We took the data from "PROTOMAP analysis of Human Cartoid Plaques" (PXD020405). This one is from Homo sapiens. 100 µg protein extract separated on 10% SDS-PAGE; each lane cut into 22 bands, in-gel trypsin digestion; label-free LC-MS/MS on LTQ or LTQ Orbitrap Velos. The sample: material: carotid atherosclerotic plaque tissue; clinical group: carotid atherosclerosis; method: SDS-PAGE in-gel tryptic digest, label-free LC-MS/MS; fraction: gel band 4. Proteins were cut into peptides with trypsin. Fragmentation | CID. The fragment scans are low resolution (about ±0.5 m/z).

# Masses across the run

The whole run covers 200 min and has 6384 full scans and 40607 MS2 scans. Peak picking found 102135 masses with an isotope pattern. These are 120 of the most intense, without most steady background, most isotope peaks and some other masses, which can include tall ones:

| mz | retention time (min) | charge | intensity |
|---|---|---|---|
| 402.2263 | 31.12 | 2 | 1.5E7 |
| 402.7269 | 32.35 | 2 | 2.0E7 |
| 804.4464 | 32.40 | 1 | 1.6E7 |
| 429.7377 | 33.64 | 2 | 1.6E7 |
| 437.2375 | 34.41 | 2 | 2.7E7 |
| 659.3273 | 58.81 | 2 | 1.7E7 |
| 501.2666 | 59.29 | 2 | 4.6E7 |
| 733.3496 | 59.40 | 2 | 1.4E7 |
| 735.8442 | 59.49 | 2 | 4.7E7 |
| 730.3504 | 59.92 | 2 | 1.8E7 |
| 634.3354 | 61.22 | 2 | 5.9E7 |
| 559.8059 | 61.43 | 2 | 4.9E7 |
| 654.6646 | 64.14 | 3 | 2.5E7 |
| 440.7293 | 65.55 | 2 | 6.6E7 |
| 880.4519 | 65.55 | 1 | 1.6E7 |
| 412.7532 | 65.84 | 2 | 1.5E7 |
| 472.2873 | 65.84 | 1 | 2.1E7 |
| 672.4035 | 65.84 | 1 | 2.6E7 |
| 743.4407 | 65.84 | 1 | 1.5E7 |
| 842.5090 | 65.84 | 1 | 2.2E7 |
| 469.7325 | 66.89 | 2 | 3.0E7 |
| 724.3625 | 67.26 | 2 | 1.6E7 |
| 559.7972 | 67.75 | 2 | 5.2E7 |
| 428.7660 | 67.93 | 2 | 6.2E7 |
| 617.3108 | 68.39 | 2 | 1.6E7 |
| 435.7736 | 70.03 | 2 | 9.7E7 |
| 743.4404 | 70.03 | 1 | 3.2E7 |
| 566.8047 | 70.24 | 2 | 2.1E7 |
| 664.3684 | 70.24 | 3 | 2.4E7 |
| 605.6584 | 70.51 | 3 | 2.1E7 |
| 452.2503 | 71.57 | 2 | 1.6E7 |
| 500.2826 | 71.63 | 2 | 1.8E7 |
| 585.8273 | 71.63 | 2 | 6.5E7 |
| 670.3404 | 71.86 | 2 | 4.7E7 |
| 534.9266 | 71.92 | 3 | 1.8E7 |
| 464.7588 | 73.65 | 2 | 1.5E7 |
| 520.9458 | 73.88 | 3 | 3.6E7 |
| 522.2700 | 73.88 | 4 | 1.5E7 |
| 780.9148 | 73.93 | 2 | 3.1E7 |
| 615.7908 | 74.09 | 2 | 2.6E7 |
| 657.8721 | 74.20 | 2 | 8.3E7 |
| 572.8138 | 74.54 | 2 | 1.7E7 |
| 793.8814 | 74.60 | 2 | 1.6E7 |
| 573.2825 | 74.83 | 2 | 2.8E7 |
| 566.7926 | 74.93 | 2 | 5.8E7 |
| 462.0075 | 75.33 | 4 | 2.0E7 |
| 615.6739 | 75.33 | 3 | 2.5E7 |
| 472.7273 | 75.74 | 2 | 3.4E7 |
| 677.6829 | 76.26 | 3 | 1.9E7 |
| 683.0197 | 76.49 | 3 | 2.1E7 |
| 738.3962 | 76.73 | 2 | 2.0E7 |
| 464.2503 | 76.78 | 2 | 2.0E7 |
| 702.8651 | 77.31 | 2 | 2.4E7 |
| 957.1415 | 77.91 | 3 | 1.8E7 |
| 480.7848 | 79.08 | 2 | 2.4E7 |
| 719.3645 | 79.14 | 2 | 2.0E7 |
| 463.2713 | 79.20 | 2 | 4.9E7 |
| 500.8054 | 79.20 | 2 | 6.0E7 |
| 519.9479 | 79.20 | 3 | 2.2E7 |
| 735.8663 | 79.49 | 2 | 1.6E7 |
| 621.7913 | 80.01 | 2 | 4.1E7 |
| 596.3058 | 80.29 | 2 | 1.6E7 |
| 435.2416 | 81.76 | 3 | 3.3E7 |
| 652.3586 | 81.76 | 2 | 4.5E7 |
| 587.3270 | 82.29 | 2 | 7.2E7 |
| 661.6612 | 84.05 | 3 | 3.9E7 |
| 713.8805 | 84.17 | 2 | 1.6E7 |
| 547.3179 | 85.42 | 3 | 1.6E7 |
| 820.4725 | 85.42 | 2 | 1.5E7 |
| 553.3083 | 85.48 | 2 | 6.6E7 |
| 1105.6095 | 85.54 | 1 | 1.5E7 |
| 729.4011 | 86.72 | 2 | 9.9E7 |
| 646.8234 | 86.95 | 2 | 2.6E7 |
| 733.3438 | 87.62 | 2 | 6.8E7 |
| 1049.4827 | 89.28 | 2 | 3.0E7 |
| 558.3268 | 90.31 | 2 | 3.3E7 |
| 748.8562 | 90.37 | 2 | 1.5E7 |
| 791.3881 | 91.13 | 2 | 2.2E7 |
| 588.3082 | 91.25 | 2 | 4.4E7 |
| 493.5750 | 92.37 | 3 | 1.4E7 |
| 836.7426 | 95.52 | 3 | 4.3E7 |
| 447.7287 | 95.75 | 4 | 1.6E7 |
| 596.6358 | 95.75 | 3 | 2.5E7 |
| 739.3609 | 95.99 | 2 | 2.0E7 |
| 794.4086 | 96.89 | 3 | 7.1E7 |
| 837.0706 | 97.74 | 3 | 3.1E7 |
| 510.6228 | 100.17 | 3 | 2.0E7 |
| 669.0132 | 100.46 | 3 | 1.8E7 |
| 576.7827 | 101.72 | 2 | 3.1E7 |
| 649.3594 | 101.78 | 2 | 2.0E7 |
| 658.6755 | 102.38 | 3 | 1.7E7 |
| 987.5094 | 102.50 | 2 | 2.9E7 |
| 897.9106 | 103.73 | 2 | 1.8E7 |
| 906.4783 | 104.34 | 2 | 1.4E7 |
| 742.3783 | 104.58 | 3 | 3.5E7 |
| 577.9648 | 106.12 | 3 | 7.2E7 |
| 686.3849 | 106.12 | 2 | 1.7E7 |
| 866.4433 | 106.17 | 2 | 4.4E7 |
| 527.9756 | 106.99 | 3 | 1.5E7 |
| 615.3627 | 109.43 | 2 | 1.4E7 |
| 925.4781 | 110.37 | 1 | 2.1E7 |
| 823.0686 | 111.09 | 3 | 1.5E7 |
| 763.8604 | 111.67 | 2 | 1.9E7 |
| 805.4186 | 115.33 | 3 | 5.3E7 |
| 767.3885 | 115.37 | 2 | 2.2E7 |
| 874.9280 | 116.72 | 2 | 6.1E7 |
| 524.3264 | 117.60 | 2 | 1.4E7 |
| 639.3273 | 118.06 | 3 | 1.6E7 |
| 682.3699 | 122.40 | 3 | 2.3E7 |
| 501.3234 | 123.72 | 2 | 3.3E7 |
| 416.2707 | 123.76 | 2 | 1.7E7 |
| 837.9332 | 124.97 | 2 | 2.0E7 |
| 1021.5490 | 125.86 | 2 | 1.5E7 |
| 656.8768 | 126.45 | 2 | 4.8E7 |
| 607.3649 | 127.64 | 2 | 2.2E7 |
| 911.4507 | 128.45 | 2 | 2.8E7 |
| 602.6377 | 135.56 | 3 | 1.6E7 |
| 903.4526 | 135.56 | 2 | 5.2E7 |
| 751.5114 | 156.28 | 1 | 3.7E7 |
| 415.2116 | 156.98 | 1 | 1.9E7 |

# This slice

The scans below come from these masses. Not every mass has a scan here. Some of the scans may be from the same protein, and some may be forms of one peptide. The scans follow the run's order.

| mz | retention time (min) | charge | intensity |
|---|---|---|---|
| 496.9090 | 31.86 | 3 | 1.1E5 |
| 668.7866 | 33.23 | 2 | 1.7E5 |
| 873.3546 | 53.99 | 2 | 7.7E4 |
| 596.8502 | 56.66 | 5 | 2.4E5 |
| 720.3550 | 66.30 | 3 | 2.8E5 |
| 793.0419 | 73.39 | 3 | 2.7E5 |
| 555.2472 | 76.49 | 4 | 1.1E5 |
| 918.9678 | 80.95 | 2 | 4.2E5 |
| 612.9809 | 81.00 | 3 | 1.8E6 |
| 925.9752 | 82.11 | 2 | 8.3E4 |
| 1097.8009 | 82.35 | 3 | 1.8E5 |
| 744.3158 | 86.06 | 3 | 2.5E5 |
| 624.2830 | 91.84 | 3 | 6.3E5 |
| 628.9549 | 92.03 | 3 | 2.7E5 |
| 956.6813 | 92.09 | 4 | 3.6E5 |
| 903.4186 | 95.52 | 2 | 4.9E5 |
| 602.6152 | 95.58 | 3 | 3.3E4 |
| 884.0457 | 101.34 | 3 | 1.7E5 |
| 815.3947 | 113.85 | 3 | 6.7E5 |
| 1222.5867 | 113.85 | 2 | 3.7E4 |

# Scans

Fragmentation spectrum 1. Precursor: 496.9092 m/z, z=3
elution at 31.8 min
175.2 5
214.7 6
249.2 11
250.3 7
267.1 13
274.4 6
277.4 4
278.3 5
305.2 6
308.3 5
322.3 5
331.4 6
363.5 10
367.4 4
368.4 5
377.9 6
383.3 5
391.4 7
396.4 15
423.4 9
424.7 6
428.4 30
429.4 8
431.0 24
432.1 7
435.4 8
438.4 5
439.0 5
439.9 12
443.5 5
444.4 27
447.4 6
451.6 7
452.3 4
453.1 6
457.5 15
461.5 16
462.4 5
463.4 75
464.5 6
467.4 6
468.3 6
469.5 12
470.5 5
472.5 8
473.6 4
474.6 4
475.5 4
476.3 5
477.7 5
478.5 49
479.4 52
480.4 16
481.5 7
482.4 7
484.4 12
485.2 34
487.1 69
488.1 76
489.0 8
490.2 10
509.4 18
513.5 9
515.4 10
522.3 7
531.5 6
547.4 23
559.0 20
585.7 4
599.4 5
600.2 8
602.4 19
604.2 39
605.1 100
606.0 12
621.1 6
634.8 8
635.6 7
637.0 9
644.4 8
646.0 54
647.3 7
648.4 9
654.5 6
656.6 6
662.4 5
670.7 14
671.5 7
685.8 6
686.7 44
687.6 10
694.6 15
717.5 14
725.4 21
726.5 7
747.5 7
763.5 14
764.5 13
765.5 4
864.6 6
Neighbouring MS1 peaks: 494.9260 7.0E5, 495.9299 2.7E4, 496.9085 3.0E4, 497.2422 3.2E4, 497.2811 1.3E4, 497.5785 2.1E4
Proposed peptides: no confident match

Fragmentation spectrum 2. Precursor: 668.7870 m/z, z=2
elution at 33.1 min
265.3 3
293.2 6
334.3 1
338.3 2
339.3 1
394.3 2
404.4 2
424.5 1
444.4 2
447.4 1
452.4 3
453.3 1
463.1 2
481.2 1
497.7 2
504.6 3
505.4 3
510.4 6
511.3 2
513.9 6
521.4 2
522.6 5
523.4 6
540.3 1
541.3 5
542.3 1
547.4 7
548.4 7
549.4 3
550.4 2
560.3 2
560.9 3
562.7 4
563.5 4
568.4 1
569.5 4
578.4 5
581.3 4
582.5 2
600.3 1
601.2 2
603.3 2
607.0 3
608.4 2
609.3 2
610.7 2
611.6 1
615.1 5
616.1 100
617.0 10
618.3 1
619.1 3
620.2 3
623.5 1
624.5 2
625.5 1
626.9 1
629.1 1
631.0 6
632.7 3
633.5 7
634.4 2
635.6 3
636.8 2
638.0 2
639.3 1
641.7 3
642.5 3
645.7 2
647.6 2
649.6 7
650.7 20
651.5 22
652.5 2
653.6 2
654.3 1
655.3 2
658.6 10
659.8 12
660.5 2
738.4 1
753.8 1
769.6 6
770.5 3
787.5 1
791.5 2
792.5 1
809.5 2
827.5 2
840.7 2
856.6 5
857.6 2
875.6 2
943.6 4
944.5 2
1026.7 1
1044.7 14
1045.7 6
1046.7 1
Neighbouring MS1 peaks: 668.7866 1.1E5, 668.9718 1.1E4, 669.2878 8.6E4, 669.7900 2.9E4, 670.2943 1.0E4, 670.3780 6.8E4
Proposed peptides:
- YETSSTSAGDRY | almost certain
From: Protein phosphatase 1 regulatory subunit 12A (PPP1R12A, O14974)
Peaks accounted for: 338.3 (y2) | 510.4 (y4) | 769.6 (y7) | 856.6 (y8) | 943.6 (y9) | 1044.7 (y10) | 293.2 (b2) | 563.5 (y5-H2O) | 265.3 (a2) | 651.5 (b6-H2O or y6-NH3) | 659.8 (precursor-H2O²⁺) | 511.3 (y4 13C) | 770.5 (y7 13C) | 857.6 (y8 13C) | 944.5 (y9 13C) | 1045.7 (y10 13C)

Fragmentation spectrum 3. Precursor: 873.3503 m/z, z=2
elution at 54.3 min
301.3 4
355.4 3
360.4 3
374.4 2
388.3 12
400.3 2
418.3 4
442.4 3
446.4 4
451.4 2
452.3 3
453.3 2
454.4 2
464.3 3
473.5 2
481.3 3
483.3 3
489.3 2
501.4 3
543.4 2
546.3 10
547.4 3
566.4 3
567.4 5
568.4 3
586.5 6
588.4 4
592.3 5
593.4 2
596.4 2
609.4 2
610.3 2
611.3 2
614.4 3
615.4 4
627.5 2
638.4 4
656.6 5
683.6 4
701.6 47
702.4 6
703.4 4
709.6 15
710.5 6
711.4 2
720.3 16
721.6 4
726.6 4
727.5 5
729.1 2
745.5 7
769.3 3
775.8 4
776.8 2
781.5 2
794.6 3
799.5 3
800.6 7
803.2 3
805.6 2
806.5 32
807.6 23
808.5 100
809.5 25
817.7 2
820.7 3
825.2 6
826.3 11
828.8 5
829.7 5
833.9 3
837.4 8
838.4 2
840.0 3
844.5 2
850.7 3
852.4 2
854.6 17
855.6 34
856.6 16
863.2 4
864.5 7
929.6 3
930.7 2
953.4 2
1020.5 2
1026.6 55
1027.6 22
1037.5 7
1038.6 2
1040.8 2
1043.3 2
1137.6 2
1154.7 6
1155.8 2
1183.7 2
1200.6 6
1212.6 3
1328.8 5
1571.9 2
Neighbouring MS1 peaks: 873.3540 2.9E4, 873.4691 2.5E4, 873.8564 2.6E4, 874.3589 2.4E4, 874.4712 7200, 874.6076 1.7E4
Proposed peptides:
- C(cam)EQC(pam)QPGYYGDAQR | highly likely
From: Basement membrane-specific heparan sulfate proteoglycan core protein (HSPG2, P98160)
Peaks accounted for: 374.4 (y3) | 489.3 (y4) | 546.3 (y5) | 709.6 (y6) | 929.6 (y8) | 1026.6 (y9) | 1154.7 (y10) | 1328.8 (y11) | 418.3 (b3) | 592.3 (b4) | 720.3 (b5) | 1037.5 (b8) | 1200.6 (b9) | 854.6 (y7-H2O) | 1137.6 (y10-NH3) | 400.3 (b3-H2O) | 799.5 (b6-H2O) | 1020.5 (b8-NH3) | 864.5 (precursor-H2O²⁺) | 547.4 (y5 13C) | 593.4 (b4 13C) | 710.5 (y6 13C) | 930.7 (y8 13C) | 1027.6 (y9 13C) | 1038.6 (b8 13C) | 1155.8 (y10 13C)

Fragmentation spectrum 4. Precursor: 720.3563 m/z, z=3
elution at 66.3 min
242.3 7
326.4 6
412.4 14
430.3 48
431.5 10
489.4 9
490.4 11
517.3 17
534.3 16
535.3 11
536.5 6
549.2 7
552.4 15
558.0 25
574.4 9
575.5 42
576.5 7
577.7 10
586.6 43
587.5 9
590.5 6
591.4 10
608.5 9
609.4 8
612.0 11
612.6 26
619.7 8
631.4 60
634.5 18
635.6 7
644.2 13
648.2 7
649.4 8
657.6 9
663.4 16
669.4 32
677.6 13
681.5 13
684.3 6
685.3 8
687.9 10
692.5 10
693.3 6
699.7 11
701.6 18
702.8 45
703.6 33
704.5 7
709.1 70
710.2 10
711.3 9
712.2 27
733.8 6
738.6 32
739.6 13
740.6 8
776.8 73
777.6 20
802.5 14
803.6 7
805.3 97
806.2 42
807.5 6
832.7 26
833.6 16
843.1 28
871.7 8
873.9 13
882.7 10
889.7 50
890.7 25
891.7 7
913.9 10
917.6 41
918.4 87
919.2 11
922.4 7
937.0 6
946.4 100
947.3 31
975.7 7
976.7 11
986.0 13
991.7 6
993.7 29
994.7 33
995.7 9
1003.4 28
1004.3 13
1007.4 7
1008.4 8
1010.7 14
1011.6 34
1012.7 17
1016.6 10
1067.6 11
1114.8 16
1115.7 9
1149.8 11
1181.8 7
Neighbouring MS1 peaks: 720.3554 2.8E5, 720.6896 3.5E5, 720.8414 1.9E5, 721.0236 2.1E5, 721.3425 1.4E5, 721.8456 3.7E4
Proposed peptides:
- GPNGPQGPTGFP(ox)GP(ox)KGPP(ox)GPP(ox)GK | less likely
- GPNGPQGPTGFP(ox)GP(ox)KGPPGP(ox)P(ox)GK | less likely
Localization is not certain.
From: Collagen alpha-1(V) chain (COL5A1, P20908), if the peptide is right
Peaks accounted for under the best match: 681.5 (y7) | 738.6 (y8) | 490.4 (y10²⁺) | 1149.8 (y12) | 575.5 (y12²⁺) | 677.6 (y14²⁺) | 776.8 (y16²⁺) | 805.3 (y17²⁺) | 917.6 (y19²⁺) | 946.4 (y20²⁺) | 631.4 (y20³⁺) | 1003.4 (y21²⁺) | 669.4 (y21³⁺) | 701.6 (y22³⁺) | 873.9 (b19²⁺) | 937.0 (y20-H2O²⁺) | 534.3 (b6-NH3) | 739.6 (y8 13C)

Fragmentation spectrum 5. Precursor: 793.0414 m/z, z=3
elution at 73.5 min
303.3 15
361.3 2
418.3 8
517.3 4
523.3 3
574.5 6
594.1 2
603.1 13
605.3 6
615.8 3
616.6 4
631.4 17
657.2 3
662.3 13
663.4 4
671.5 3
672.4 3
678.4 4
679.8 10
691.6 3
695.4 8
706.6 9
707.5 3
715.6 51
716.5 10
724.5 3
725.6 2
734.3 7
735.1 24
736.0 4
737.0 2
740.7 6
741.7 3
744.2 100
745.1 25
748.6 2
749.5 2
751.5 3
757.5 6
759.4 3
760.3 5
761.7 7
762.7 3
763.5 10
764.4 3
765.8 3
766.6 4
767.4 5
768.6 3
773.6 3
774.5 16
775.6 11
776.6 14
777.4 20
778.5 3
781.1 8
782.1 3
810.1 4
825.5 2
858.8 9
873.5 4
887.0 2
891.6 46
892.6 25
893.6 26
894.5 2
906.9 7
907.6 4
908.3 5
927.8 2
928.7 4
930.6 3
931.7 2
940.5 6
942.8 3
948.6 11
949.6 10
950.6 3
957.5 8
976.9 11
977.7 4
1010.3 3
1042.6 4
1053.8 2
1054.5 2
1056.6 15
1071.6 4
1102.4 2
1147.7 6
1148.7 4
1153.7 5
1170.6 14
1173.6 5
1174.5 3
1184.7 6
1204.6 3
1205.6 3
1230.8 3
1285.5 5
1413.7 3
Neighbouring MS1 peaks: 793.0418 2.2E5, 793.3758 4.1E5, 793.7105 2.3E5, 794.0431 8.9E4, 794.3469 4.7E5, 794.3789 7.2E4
Proposed peptides:
- TGPP(ox)GPP(ox)GVVGPQGPTGETGPM(ox)GER | about even
- TGPP(ox)GPP(ox)GVVGPQGPTGETGP(ox)MGER | less likely
Localization is not certain.
From: Collagen alpha-1(V) chain (COL5A1, P20908), if the peptide is right
Peaks accounted for under the best match: 361.3 (y3) | 605.3 (y5) | 303.3 (y5²⁺) | 662.3 (y6) | 763.5 (y7) | 1147.7 (y11) | 1204.6 (y12) | 603.1 (y12²⁺) | 715.6 (y14²⁺) | 744.2 (y15²⁺) | 976.9 (y20²⁺) | 891.6 (b10) | 948.6 (b11) | 1230.8 (b14) | 858.8 (b19²⁺) | 774.5 (b9-H2O) | 873.5 (b10-H2O) | 930.6 (b11-H2O) | 663.4 (y6 13C) | 764.4 (y7 13C) | 931.7 (b11-H2O 13C) | 1148.7 (y11 13C)

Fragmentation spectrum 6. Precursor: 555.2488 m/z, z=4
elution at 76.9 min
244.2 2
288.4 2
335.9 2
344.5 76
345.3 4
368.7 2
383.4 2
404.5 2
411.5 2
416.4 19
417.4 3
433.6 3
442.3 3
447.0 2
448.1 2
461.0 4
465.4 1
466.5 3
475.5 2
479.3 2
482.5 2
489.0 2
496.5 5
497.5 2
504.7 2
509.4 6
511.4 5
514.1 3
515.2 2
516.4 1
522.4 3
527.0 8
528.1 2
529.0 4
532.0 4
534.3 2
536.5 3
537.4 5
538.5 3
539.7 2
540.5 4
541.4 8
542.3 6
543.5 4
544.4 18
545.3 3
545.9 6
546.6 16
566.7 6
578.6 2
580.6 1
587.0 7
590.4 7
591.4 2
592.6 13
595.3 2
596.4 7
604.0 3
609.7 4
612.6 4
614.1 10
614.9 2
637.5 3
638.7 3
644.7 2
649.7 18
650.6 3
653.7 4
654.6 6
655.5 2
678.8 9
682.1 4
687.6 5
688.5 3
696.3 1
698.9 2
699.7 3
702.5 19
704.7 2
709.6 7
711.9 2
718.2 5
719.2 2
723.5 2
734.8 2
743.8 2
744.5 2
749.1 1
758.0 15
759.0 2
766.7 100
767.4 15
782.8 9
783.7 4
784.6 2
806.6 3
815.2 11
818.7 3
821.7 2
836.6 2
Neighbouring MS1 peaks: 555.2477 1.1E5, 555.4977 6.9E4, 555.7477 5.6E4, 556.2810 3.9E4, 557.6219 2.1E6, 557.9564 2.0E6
Proposed peptides:
- DGFKGDLC(cam)EHEENPC(pam)QLR | highly likely
From: Basement membrane-specific heparan sulfate proteoglycan core protein (HSPG2, P98160)
Peaks accounted for: 416.4 (y3) | 344.5 (y5²⁺) | 766.7 (b13²⁺) | 815.2 (b14²⁺) | 417.4 (y3 13C)

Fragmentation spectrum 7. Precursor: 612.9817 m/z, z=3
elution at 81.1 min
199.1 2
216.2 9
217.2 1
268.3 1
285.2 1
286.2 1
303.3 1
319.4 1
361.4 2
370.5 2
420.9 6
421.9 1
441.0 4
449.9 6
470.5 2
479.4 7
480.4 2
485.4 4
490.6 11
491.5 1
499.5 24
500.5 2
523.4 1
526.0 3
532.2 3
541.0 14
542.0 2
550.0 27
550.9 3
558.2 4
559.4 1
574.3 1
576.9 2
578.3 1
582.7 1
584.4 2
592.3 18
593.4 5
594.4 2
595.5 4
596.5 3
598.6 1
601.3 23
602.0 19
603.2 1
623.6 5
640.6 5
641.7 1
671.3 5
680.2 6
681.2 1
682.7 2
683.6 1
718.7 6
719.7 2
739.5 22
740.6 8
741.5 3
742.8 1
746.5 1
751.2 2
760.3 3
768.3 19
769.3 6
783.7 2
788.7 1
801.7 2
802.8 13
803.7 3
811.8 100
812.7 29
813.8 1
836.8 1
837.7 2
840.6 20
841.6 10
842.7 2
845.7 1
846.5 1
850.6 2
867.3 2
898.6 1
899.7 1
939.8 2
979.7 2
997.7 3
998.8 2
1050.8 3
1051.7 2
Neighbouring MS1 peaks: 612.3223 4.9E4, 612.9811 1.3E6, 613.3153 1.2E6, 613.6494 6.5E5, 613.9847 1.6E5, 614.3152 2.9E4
Proposed peptides:
- SQSVRPGADVTFIC(cam)TAK | almost certain
From: Basement membrane-specific heparan sulfate proteoglycan core protein (HSPG2, P98160)
Peaks accounted for: 479.4 (y4) | 739.5 (y6) | 370.5 (y6²⁺) | 840.6 (y7) | 420.9 (y7²⁺) | 640.6 (y12²⁺) | 718.7 (y13²⁺) | 768.3 (y14²⁺) | 811.8 (y15²⁺) | 216.2 (b2) | 449.9 (b9²⁺) | 997.7 (b10) | 499.5 (b10²⁺) | 550.0 (b11²⁺) | 623.6 (b12²⁺) | 680.2 (b13²⁺) | 199.1 (b2-NH3) | 490.6 (b10-H2O²⁺) | 541.0 (b11-H2O²⁺) | 592.3 (y5 or y11²⁺) | 802.8 (y15-H2O²⁺ or y15-NH3²⁺) | 480.4 (y4 13C) | 740.6 (y6 13C) | 841.6 (y7 13C) | 998.8 (b10 13C)

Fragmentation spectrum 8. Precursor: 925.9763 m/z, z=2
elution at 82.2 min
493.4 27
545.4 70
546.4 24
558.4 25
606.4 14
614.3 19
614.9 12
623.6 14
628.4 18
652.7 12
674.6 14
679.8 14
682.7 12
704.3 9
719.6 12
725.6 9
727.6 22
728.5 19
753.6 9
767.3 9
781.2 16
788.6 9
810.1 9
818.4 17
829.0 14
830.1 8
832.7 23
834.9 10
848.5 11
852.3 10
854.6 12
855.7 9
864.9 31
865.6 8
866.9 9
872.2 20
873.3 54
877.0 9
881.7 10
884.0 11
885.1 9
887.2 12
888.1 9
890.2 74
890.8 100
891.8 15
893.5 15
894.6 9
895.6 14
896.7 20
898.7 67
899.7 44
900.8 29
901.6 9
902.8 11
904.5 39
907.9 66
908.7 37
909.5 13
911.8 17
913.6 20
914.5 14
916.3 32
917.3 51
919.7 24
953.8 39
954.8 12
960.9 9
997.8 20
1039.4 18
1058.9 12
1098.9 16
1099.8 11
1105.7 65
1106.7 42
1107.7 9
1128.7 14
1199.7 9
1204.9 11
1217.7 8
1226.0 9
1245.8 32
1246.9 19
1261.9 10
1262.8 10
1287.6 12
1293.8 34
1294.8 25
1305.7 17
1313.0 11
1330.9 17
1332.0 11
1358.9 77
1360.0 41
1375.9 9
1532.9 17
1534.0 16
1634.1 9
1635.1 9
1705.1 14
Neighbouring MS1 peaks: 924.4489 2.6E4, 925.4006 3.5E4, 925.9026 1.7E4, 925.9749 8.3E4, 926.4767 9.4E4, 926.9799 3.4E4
Compared with scan 7, this peptide measures about 14.01 Da heavier. Recurring here: that scan's b10. Shifted by that mass, divided by the ion's charge: that scan's y4 to 493.4, y6 to 753.6, y7 to 854.6, y13²⁺ to 725.6.
Proposed peptides:
- SQSVRPGADVTFIC(pam)TAK | highly likely
From: Basement membrane-specific heparan sulfate proteoglycan core protein (HSPG2, P98160)
Peaks accounted for: 493.4 (y4) | 606.4 (y5) | 753.6 (y6) | 854.6 (y7) | 953.8 (y8) | 1293.8 (y12) | 725.6 (y13²⁺) | 558.4 (b5) | 898.7 (b9) | 997.8 (b10) | 1245.8 (b12) | 1358.9 (b13) | 1532.9 (b14) | 917.3 (precursor-H2O²⁺) | 899.7 (b9 13C) | 954.8 (y8 13C) | 1246.9 (b12 13C) | 1294.8 (y12 13C) | 1360.0 (b13 13C) | 1534.0 (b14 13C)

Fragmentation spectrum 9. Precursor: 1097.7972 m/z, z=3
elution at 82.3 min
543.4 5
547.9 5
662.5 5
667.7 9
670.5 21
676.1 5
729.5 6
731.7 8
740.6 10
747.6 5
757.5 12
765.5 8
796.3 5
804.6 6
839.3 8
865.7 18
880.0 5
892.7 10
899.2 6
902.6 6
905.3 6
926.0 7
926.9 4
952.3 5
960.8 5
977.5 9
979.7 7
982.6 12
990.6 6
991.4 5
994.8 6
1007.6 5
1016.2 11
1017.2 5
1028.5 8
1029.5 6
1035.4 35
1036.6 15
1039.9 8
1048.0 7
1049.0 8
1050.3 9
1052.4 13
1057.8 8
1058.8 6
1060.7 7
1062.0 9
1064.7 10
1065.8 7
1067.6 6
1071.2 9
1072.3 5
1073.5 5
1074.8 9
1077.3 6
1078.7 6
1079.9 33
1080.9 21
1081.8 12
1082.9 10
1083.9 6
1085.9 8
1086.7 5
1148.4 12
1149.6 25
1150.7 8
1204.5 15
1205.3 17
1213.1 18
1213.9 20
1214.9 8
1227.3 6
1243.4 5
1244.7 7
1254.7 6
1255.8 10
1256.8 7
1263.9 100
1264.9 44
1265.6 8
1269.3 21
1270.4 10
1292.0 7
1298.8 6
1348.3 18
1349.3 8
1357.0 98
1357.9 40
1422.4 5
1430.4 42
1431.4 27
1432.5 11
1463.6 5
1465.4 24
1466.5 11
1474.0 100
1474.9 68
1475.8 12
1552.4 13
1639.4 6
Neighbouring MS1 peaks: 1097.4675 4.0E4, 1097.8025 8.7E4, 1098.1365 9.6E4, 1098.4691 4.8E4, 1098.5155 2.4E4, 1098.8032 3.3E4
Proposed peptides:
- STGVSFWTQDSDEN(deam)EQEQQSDTEEGSNKK | less likely
- STGVSFWTQDSDENEQEQ(deam)QSDTEEGSNKK | less likely
- STGVSFWTQDSDENEQ(deam)EQQSDTEEGSNKK | less likely
- STGVSFWTQ(deam)DSDENEQEQQSDTEEGSNKK | less likely
Localization is not certain.
From: Protein phosphatase 1 regulatory subunit 12A (PPP1R12A, O14974)
Peaks accounted for under the best match: 662.5 (y6) | 892.7 (y8) | 1007.6 (y9) | 740.6 (y13²⁺) | 804.6 (y14²⁺) | 1149.6 (y20²⁺) | 1213.9 (y21²⁺) | 1263.9 (y22²⁺) | 1357.0 (y23²⁺) | 1430.4 (y24²⁺) | 1474.0 (y25²⁺) | 1016.2 (y26³⁺) | 1552.4 (y27²⁺) | 765.5 (b7) | 1035.4 (b18²⁺ or y27³⁺) | 1204.5 (y11-H2O or y21-H2O²⁺)

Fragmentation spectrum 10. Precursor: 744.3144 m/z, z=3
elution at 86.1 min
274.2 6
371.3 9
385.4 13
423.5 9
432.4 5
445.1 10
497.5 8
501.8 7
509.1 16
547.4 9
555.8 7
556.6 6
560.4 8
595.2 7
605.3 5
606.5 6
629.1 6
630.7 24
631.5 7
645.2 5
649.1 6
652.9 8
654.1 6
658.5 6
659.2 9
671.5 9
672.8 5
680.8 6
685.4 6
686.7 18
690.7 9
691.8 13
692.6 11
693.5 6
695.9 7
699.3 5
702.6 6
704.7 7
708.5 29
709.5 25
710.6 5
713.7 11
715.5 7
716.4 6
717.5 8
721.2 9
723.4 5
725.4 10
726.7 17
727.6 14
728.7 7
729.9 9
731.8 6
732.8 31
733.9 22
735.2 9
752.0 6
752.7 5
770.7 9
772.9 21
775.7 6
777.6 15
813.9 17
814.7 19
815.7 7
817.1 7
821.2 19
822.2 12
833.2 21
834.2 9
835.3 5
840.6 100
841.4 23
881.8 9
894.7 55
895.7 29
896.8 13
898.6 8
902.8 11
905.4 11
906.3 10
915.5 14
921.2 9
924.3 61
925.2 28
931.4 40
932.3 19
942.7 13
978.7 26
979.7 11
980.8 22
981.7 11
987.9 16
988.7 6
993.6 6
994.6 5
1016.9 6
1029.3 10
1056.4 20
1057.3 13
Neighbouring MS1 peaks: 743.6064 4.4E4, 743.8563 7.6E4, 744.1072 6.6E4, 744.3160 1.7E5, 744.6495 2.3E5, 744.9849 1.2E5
Proposed peptides:
- C(cam)PIGYSGLSC(pam)ESC(cam)DAHFTR | more likely than not
From: Basement membrane-specific heparan sulfate proteoglycan core protein (HSPG2, P98160), if the peptide is right
Peaks accounted for: 560.4 (y4) | 993.6 (y8) | 497.5 (y8²⁺) | 777.6 (y13²⁺) | 821.2 (y14²⁺) | 931.4 (y16²⁺) | 371.3 (b3) | 735.2 (b7) | 978.7 (b17²⁺ or y17-H2O²⁺)

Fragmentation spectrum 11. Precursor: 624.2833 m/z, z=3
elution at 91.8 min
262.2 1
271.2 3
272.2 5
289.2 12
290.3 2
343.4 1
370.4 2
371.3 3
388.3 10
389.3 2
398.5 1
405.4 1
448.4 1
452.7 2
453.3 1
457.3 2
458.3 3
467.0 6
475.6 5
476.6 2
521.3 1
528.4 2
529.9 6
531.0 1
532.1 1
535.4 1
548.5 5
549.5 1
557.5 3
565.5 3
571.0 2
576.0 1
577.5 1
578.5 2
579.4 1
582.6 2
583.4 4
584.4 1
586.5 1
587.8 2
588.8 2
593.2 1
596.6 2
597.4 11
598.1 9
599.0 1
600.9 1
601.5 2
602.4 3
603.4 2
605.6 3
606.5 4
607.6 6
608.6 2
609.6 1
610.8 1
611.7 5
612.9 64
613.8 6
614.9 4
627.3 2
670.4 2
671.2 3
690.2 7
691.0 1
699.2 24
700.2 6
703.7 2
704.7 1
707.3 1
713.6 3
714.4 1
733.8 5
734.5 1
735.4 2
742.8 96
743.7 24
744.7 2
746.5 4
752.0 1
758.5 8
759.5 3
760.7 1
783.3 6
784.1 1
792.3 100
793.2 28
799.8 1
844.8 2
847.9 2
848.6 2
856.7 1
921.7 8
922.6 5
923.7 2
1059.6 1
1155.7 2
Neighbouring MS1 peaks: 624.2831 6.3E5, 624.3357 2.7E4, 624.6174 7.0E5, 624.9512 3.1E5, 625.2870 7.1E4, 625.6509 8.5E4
Proposed peptides:
- C(cam)QVSGSPPHYFYWSR | almost certain
From: Basement membrane-specific heparan sulfate proteoglycan core protein (HSPG2, P98160)
Peaks accounted for: 758.5 (y5) | 921.7 (y6) | 529.9 (y7²⁺) | 699.2 (y11²⁺) | 742.8 (y12²⁺) | 792.3 (y13²⁺) | 289.2 (b2) | 388.3 (b3) | 475.6 (b4) | 557.5 (b10²⁺) | 271.2 (b2-H2O) | 370.4 (b3-H2O) | 371.3 (b3-NH3) | 458.3 (b4-NH3) | 601.5 (b6-H2O) | 602.4 (b6-NH3) | 389.3 (b3 13C) | 476.6 (b4 13C) | 759.5 (y5 13C) | 922.6 (y6 13C)

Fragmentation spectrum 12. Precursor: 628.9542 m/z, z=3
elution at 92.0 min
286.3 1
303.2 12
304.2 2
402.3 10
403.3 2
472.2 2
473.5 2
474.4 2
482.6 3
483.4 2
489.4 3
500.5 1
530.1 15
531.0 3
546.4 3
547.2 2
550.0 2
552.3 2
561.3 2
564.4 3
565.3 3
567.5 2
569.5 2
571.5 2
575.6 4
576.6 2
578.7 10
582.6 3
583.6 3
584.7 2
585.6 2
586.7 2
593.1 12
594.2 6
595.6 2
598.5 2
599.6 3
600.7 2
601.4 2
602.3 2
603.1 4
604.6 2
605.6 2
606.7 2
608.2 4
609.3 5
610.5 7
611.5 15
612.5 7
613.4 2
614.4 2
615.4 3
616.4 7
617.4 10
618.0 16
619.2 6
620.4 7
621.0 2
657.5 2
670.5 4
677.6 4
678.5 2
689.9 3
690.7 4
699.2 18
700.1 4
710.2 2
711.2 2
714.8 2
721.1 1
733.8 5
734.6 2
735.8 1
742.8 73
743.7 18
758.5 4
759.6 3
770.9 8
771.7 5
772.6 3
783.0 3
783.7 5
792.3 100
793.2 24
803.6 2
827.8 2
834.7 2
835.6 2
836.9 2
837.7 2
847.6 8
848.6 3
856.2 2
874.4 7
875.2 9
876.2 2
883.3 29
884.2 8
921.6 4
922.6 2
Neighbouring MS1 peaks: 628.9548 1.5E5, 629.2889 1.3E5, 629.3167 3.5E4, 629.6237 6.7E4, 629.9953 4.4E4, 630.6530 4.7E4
Relative to scan 11, the neutral mass is about 14.01 Da heavier. Recurring here: that scan's y5, y6, y7²⁺, y11²⁺, y12²⁺ and y13²⁺. Moved by the same mass: that scan's b2 to 303.2, b3 to 402.3, b4 to 489.4.
Proposed peptides:
- C(pam)QVSGSPPHYFYWSR | more likely than not
From: Basement membrane-specific heparan sulfate proteoglycan core protein (HSPG2, P98160), if the peptide is right
Peaks accounted for: 611.5 (y4) | 758.5 (y5) | 921.6 (y6) | 530.1 (y7²⁺) | 578.7 (y8²⁺) | 699.2 (y11²⁺) | 742.8 (y12²⁺) | 792.3 (y13²⁺) | 303.2 (b2) | 402.3 (b3) | 489.4 (b4) | 546.4 (b5) | 618.0 (y9-H2O²⁺) | 403.3 (b3 13C) | 612.5 (y4 13C) | 922.6 (y6 13C)

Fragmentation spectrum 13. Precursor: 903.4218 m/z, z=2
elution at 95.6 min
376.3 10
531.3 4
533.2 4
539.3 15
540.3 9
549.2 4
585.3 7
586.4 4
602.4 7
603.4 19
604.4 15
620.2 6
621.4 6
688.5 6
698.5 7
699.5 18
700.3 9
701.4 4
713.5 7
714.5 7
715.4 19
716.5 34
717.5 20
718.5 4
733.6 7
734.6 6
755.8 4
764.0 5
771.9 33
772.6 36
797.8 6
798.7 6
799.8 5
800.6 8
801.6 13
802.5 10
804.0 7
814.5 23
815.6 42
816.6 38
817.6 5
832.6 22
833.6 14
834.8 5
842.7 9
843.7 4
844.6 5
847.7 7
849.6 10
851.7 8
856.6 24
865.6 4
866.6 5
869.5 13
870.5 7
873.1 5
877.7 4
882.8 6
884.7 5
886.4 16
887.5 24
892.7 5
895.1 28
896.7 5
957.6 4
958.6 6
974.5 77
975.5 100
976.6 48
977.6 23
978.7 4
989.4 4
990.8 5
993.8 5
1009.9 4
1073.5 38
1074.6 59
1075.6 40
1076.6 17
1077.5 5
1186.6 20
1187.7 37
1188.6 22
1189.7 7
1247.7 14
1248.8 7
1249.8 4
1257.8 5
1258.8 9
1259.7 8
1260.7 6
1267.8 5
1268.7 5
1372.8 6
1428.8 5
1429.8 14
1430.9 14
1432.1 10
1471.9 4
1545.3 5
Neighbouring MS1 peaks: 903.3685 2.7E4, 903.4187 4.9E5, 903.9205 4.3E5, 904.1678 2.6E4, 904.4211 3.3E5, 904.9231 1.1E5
Proposed peptides:
- TYLGNALVC(cam)TC(pam)YGGSR | highly likely
From: Fibronectin (FN1, P02751)
Peaks accounted for: 376.3 (y4) | 539.3 (y5) | 713.5 (y6) | 974.5 (y8) | 1073.5 (y9) | 1186.6 (y10) | 1257.8 (y11) | 1428.8 (y13) | 733.6 (b7) | 832.6 (b8) | 531.3 (b5-H2O) | 602.4 (b6-H2O) | 603.4 (b6-NH3) | 716.5 (b7-NH3) | 975.5 (b9-NH3) | 814.5 (y7 or b8-H2O) | 717.5 (b7-NH3 13C) | 833.6 (b8 13C) | 976.6 (b9-NH3 13C)

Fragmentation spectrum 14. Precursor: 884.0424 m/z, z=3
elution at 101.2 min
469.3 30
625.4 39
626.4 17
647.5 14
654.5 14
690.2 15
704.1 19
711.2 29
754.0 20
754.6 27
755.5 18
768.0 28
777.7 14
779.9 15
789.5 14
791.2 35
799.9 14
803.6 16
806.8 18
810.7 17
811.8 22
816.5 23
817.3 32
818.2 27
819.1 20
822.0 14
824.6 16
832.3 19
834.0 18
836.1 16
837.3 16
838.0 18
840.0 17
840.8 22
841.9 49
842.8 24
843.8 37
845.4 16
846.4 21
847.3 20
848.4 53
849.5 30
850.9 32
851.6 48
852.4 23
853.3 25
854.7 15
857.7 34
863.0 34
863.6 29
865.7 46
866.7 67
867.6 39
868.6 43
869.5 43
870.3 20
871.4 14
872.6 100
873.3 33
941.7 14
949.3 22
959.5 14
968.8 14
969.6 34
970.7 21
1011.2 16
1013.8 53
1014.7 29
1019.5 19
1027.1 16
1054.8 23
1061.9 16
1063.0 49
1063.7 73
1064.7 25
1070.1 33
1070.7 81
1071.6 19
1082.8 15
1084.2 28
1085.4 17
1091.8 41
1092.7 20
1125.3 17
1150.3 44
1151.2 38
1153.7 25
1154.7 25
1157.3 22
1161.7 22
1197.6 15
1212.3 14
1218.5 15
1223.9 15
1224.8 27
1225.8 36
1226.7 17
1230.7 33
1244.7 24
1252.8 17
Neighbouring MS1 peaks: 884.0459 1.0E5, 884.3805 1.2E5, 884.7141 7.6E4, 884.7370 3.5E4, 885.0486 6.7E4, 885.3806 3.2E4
Proposed peptides:
- FGFC(pam)PM(ox)AAHEEIC(cam)TTNEGVMYR | more likely than not
- FGFC(pam)P(ox)MAAHEEIC(cam)TTNEGVMYR | less likely
Localization is not certain.
From: Fibronectin (FN1, P02751)
Peaks accounted for under the best match: 469.3 (y3) | 625.4 (y5) | 754.6 (y6) | 868.6 (y7) | 969.6 (y8) | 1070.7 (y9) | 1230.7 (y10) | 1063.0 (y18²⁺) | 1150.3 (y19²⁺) | 1223.9 (y20²⁺) | 654.5 (b11²⁺) | 711.2 (b12²⁺) | 791.2 (b13²⁺) | 949.3 (b16²⁺) | 1013.8 (b17²⁺) | 1091.8 (b19²⁺) | 1157.3 (b20²⁺) | 626.4 (y5 13C) | 970.7 (y8 13C) | 1071.6 (y9 13C)

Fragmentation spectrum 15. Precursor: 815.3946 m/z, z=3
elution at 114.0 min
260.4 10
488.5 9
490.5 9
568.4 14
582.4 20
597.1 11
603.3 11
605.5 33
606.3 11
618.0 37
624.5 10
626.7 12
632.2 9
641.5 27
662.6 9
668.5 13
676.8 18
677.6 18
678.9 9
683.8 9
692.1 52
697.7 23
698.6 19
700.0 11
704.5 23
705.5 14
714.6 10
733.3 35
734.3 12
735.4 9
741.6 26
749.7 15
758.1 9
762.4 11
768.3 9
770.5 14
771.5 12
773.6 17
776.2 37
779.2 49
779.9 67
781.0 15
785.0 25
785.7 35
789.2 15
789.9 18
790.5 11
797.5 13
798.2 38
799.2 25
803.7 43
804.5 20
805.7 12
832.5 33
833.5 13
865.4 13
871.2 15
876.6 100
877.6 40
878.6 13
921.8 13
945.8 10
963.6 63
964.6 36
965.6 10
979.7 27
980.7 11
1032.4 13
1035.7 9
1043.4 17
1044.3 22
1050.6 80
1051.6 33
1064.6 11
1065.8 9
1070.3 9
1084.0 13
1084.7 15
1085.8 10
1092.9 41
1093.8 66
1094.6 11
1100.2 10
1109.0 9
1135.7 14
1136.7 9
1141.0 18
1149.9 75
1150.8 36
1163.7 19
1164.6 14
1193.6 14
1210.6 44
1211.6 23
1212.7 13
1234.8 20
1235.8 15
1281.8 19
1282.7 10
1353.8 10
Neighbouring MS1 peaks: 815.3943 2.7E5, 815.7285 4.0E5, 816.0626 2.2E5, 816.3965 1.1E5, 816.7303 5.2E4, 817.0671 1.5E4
Proposed peptides:
- VKFDDGAVFLAAC(cam)SSGDTDEVLK | almost certain
From: Protein phosphatase 1 regulatory subunit 12A (PPP1R12A, O14974)
Peaks accounted for: 260.4 (y2) | 488.5 (y4) | 603.3 (y5) | 704.5 (y6) | 876.6 (y8) | 963.6 (y9) | 1050.6 (y10) | 1210.6 (y11) | 1281.8 (y12) | 641.5 (y12²⁺) | 1035.7 (y20²⁺) | 605.5 (b5) | 832.5 (b8) | 1163.7 (b11) | 582.4 (b11²⁺) | 1234.8 (b12) | 618.0 (b12²⁺) | 741.6 (b14²⁺) | 785.0 (b15²⁺) | 871.2 (b17²⁺) | 921.8 (b18²⁺) | 1149.9 (b22²⁺) | 490.5 (b4 or b9²⁺) | 733.3 (y14²⁺ or b7) | 1092.9 (b21²⁺ or b10) | 833.5 (b8 13C) | 877.6 (y8 13C) | 964.6 (y9 13C) | 1051.6 (y10 13C) | 1164.6 (b11 13C) | 1211.6 (y11 13C) | 1235.8 (b12 13C) | 1282.7 (y12 13C)

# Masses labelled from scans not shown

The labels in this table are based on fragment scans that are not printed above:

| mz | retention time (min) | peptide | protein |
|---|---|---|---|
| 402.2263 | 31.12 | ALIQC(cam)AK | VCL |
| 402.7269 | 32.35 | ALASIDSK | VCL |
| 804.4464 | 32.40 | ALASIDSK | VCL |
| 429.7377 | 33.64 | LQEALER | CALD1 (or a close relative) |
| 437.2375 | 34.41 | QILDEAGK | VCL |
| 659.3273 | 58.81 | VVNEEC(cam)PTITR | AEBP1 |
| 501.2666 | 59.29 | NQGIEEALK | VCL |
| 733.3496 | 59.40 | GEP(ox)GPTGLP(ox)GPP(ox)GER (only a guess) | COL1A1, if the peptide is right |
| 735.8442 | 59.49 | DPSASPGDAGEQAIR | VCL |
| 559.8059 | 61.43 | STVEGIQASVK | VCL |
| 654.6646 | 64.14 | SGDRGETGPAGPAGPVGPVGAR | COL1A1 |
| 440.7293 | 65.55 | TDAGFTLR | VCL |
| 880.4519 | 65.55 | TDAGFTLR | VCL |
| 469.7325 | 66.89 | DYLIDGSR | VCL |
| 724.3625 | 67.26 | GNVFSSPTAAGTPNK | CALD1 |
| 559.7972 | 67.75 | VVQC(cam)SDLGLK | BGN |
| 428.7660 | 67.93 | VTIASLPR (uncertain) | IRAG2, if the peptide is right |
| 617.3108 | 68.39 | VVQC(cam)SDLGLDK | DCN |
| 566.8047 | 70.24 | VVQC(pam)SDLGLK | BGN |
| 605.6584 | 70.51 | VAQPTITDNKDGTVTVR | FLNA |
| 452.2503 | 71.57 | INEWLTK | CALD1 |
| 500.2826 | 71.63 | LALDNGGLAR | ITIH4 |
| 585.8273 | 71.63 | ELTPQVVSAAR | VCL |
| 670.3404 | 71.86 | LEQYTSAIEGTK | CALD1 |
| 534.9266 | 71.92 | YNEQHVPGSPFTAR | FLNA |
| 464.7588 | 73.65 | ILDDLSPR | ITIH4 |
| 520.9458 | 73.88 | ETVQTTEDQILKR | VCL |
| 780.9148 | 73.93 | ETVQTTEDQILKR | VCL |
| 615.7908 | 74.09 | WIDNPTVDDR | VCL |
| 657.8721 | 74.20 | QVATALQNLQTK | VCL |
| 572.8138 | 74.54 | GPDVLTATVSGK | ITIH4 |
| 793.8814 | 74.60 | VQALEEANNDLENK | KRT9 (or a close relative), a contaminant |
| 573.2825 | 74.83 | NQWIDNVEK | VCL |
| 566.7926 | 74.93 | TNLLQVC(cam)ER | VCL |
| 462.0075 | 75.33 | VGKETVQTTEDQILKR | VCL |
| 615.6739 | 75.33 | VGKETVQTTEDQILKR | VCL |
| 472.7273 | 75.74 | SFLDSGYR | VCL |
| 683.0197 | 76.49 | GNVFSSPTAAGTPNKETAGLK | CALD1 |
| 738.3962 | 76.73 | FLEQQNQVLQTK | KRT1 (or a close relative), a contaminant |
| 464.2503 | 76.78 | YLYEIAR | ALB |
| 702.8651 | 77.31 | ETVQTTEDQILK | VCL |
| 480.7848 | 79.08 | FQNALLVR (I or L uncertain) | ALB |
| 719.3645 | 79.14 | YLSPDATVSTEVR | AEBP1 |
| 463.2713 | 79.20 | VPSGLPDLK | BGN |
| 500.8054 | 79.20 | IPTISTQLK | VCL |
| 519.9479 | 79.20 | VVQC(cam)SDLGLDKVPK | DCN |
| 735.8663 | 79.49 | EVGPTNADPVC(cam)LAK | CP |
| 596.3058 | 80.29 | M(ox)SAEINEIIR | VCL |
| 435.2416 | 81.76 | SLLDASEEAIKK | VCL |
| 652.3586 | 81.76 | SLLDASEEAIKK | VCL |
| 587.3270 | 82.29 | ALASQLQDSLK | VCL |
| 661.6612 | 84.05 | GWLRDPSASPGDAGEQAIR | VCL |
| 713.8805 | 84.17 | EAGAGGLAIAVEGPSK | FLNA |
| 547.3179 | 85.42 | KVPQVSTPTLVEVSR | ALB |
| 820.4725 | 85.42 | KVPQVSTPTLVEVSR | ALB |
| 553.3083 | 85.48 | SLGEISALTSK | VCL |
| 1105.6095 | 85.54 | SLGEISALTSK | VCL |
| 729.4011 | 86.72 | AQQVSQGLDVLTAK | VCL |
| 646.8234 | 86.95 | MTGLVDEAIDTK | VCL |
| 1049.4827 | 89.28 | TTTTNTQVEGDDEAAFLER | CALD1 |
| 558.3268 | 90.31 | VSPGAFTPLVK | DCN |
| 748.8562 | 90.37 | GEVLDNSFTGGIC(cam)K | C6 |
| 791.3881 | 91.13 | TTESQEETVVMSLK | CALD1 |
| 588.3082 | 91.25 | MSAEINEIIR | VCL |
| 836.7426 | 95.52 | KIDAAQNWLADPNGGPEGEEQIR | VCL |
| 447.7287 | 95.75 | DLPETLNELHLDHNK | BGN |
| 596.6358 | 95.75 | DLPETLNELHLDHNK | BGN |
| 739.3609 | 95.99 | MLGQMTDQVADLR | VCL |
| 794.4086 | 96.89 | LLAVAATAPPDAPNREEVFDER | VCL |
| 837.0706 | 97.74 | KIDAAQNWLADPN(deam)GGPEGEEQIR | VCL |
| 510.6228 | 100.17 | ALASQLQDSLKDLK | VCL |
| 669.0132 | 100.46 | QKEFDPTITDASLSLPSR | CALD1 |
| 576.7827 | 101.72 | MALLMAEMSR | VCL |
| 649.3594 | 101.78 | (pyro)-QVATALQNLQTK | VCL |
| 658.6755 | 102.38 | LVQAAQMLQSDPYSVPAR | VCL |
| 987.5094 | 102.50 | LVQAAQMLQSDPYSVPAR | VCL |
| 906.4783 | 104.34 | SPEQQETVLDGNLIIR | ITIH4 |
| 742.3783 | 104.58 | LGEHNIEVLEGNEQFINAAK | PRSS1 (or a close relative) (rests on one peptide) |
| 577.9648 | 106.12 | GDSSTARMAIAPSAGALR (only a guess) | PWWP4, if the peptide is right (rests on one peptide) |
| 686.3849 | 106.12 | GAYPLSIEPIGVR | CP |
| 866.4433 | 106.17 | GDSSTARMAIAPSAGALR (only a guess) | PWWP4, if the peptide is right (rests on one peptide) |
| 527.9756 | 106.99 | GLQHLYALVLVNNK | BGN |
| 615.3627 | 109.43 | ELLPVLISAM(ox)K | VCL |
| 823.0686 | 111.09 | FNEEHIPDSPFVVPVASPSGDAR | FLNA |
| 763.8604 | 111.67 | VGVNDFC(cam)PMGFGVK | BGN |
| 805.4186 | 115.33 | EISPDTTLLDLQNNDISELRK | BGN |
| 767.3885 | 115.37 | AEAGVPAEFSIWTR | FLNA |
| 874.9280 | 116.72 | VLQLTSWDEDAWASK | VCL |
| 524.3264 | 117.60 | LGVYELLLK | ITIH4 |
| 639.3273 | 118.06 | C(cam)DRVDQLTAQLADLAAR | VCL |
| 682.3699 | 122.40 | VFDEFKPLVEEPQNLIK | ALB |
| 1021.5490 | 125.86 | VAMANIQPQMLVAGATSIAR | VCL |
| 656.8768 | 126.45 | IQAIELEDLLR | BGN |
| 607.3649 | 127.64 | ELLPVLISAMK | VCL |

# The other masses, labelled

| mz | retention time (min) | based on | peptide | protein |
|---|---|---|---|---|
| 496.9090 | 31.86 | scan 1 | unlabelled | - |
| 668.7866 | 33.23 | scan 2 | YETSSTSAGDRY | PPP1R12A |
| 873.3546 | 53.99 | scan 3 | C(cam)EQC(pam)QPGYYGDAQR | HSPG2 |
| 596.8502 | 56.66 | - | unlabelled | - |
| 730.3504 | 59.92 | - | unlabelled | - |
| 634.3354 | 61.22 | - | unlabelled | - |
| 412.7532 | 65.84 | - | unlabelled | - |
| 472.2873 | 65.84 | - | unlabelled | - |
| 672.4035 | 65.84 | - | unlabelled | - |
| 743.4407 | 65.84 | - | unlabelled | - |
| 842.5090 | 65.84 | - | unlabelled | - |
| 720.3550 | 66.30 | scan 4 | GPNGPQGPTGFP(ox)GP(ox)KGPP(ox)GPP(ox)GK (only a guess) | COL5A1, if the peptide is right |
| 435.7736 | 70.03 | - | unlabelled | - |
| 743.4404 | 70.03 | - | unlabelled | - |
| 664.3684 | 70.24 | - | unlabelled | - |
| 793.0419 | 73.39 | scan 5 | TGPP(ox)GPP(ox)GVVGPQGPTGETGPM(ox)GER (only a guess) | COL5A1, if the peptide is right |
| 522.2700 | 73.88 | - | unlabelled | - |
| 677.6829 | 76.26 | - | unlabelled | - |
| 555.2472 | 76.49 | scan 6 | DGFKGDLC(cam)EHEENPC(pam)QLR | HSPG2 |
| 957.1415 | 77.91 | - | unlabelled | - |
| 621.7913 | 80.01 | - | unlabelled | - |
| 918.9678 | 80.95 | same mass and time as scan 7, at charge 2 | SQSVRPGADVTFIC(cam)TAK | HSPG2 |
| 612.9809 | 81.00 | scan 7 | SQSVRPGADVTFIC(cam)TAK | HSPG2 |
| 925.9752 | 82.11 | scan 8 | SQSVRPGADVTFIC(pam)TAK | HSPG2 |
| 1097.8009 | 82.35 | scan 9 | STGVSFWTQDSDEN(deam)EQEQQSDTEEGSNKK (site uncertain) | PPP1R12A |
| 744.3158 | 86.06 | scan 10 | C(cam)PIGYSGLSC(pam)ESC(cam)DAHFTR (uncertain) | HSPG2, if the peptide is right |
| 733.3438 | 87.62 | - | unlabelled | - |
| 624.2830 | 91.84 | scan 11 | C(cam)QVSGSPPHYFYWSR | HSPG2 |
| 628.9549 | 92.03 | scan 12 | C(pam)QVSGSPPHYFYWSR (uncertain) | HSPG2, if the peptide is right |
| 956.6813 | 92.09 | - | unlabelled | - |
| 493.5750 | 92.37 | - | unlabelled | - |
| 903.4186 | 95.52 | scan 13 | TYLGNALVC(cam)TC(pam)YGGSR | FN1 |
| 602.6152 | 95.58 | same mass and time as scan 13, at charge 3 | TYLGNALVC(cam)TC(pam)YGGSR | FN1 |
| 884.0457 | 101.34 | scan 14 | FGFC(pam)PM(ox)AAHEEIC(cam)TTNEGVMYR (site uncertain) | FN1 |
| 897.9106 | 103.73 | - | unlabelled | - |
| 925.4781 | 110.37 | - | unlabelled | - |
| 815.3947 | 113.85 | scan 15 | VKFDDGAVFLAAC(cam)SSGDTDEVLK | PPP1R12A |
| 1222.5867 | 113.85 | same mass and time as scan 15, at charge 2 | VKFDDGAVFLAAC(cam)SSGDTDEVLK | PPP1R12A |
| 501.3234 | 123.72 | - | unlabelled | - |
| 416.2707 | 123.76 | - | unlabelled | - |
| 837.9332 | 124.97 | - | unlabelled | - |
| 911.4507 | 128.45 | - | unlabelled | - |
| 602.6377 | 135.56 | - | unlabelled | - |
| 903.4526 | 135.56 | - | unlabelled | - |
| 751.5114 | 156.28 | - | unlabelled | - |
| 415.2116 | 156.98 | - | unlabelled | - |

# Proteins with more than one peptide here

- Scans 2, 9 and 15: 3 peptides of Protein phosphatase 1 regulatory subunit 12A (PPP1R12A, O14974). These scans cover residues 36-58, 852-880 and 890-901 of its 1030 residues.
- Scans 3, 6, 7, 8 and 11: 4 peptides of Basement membrane-specific heparan sulfate proteoglycan core protein (HSPG2, P98160). These scans cover residues 1187-1200, 1698-1712, 1780-1796 and 4133-4150 of its 4391 residues. Scans 10 and 12 may belong here too.
- Scans 13 and 14: 2 peptides of Fibronectin (FN1, P02751). These scans cover residues 68-83 and 458-479 of its 2477 residues.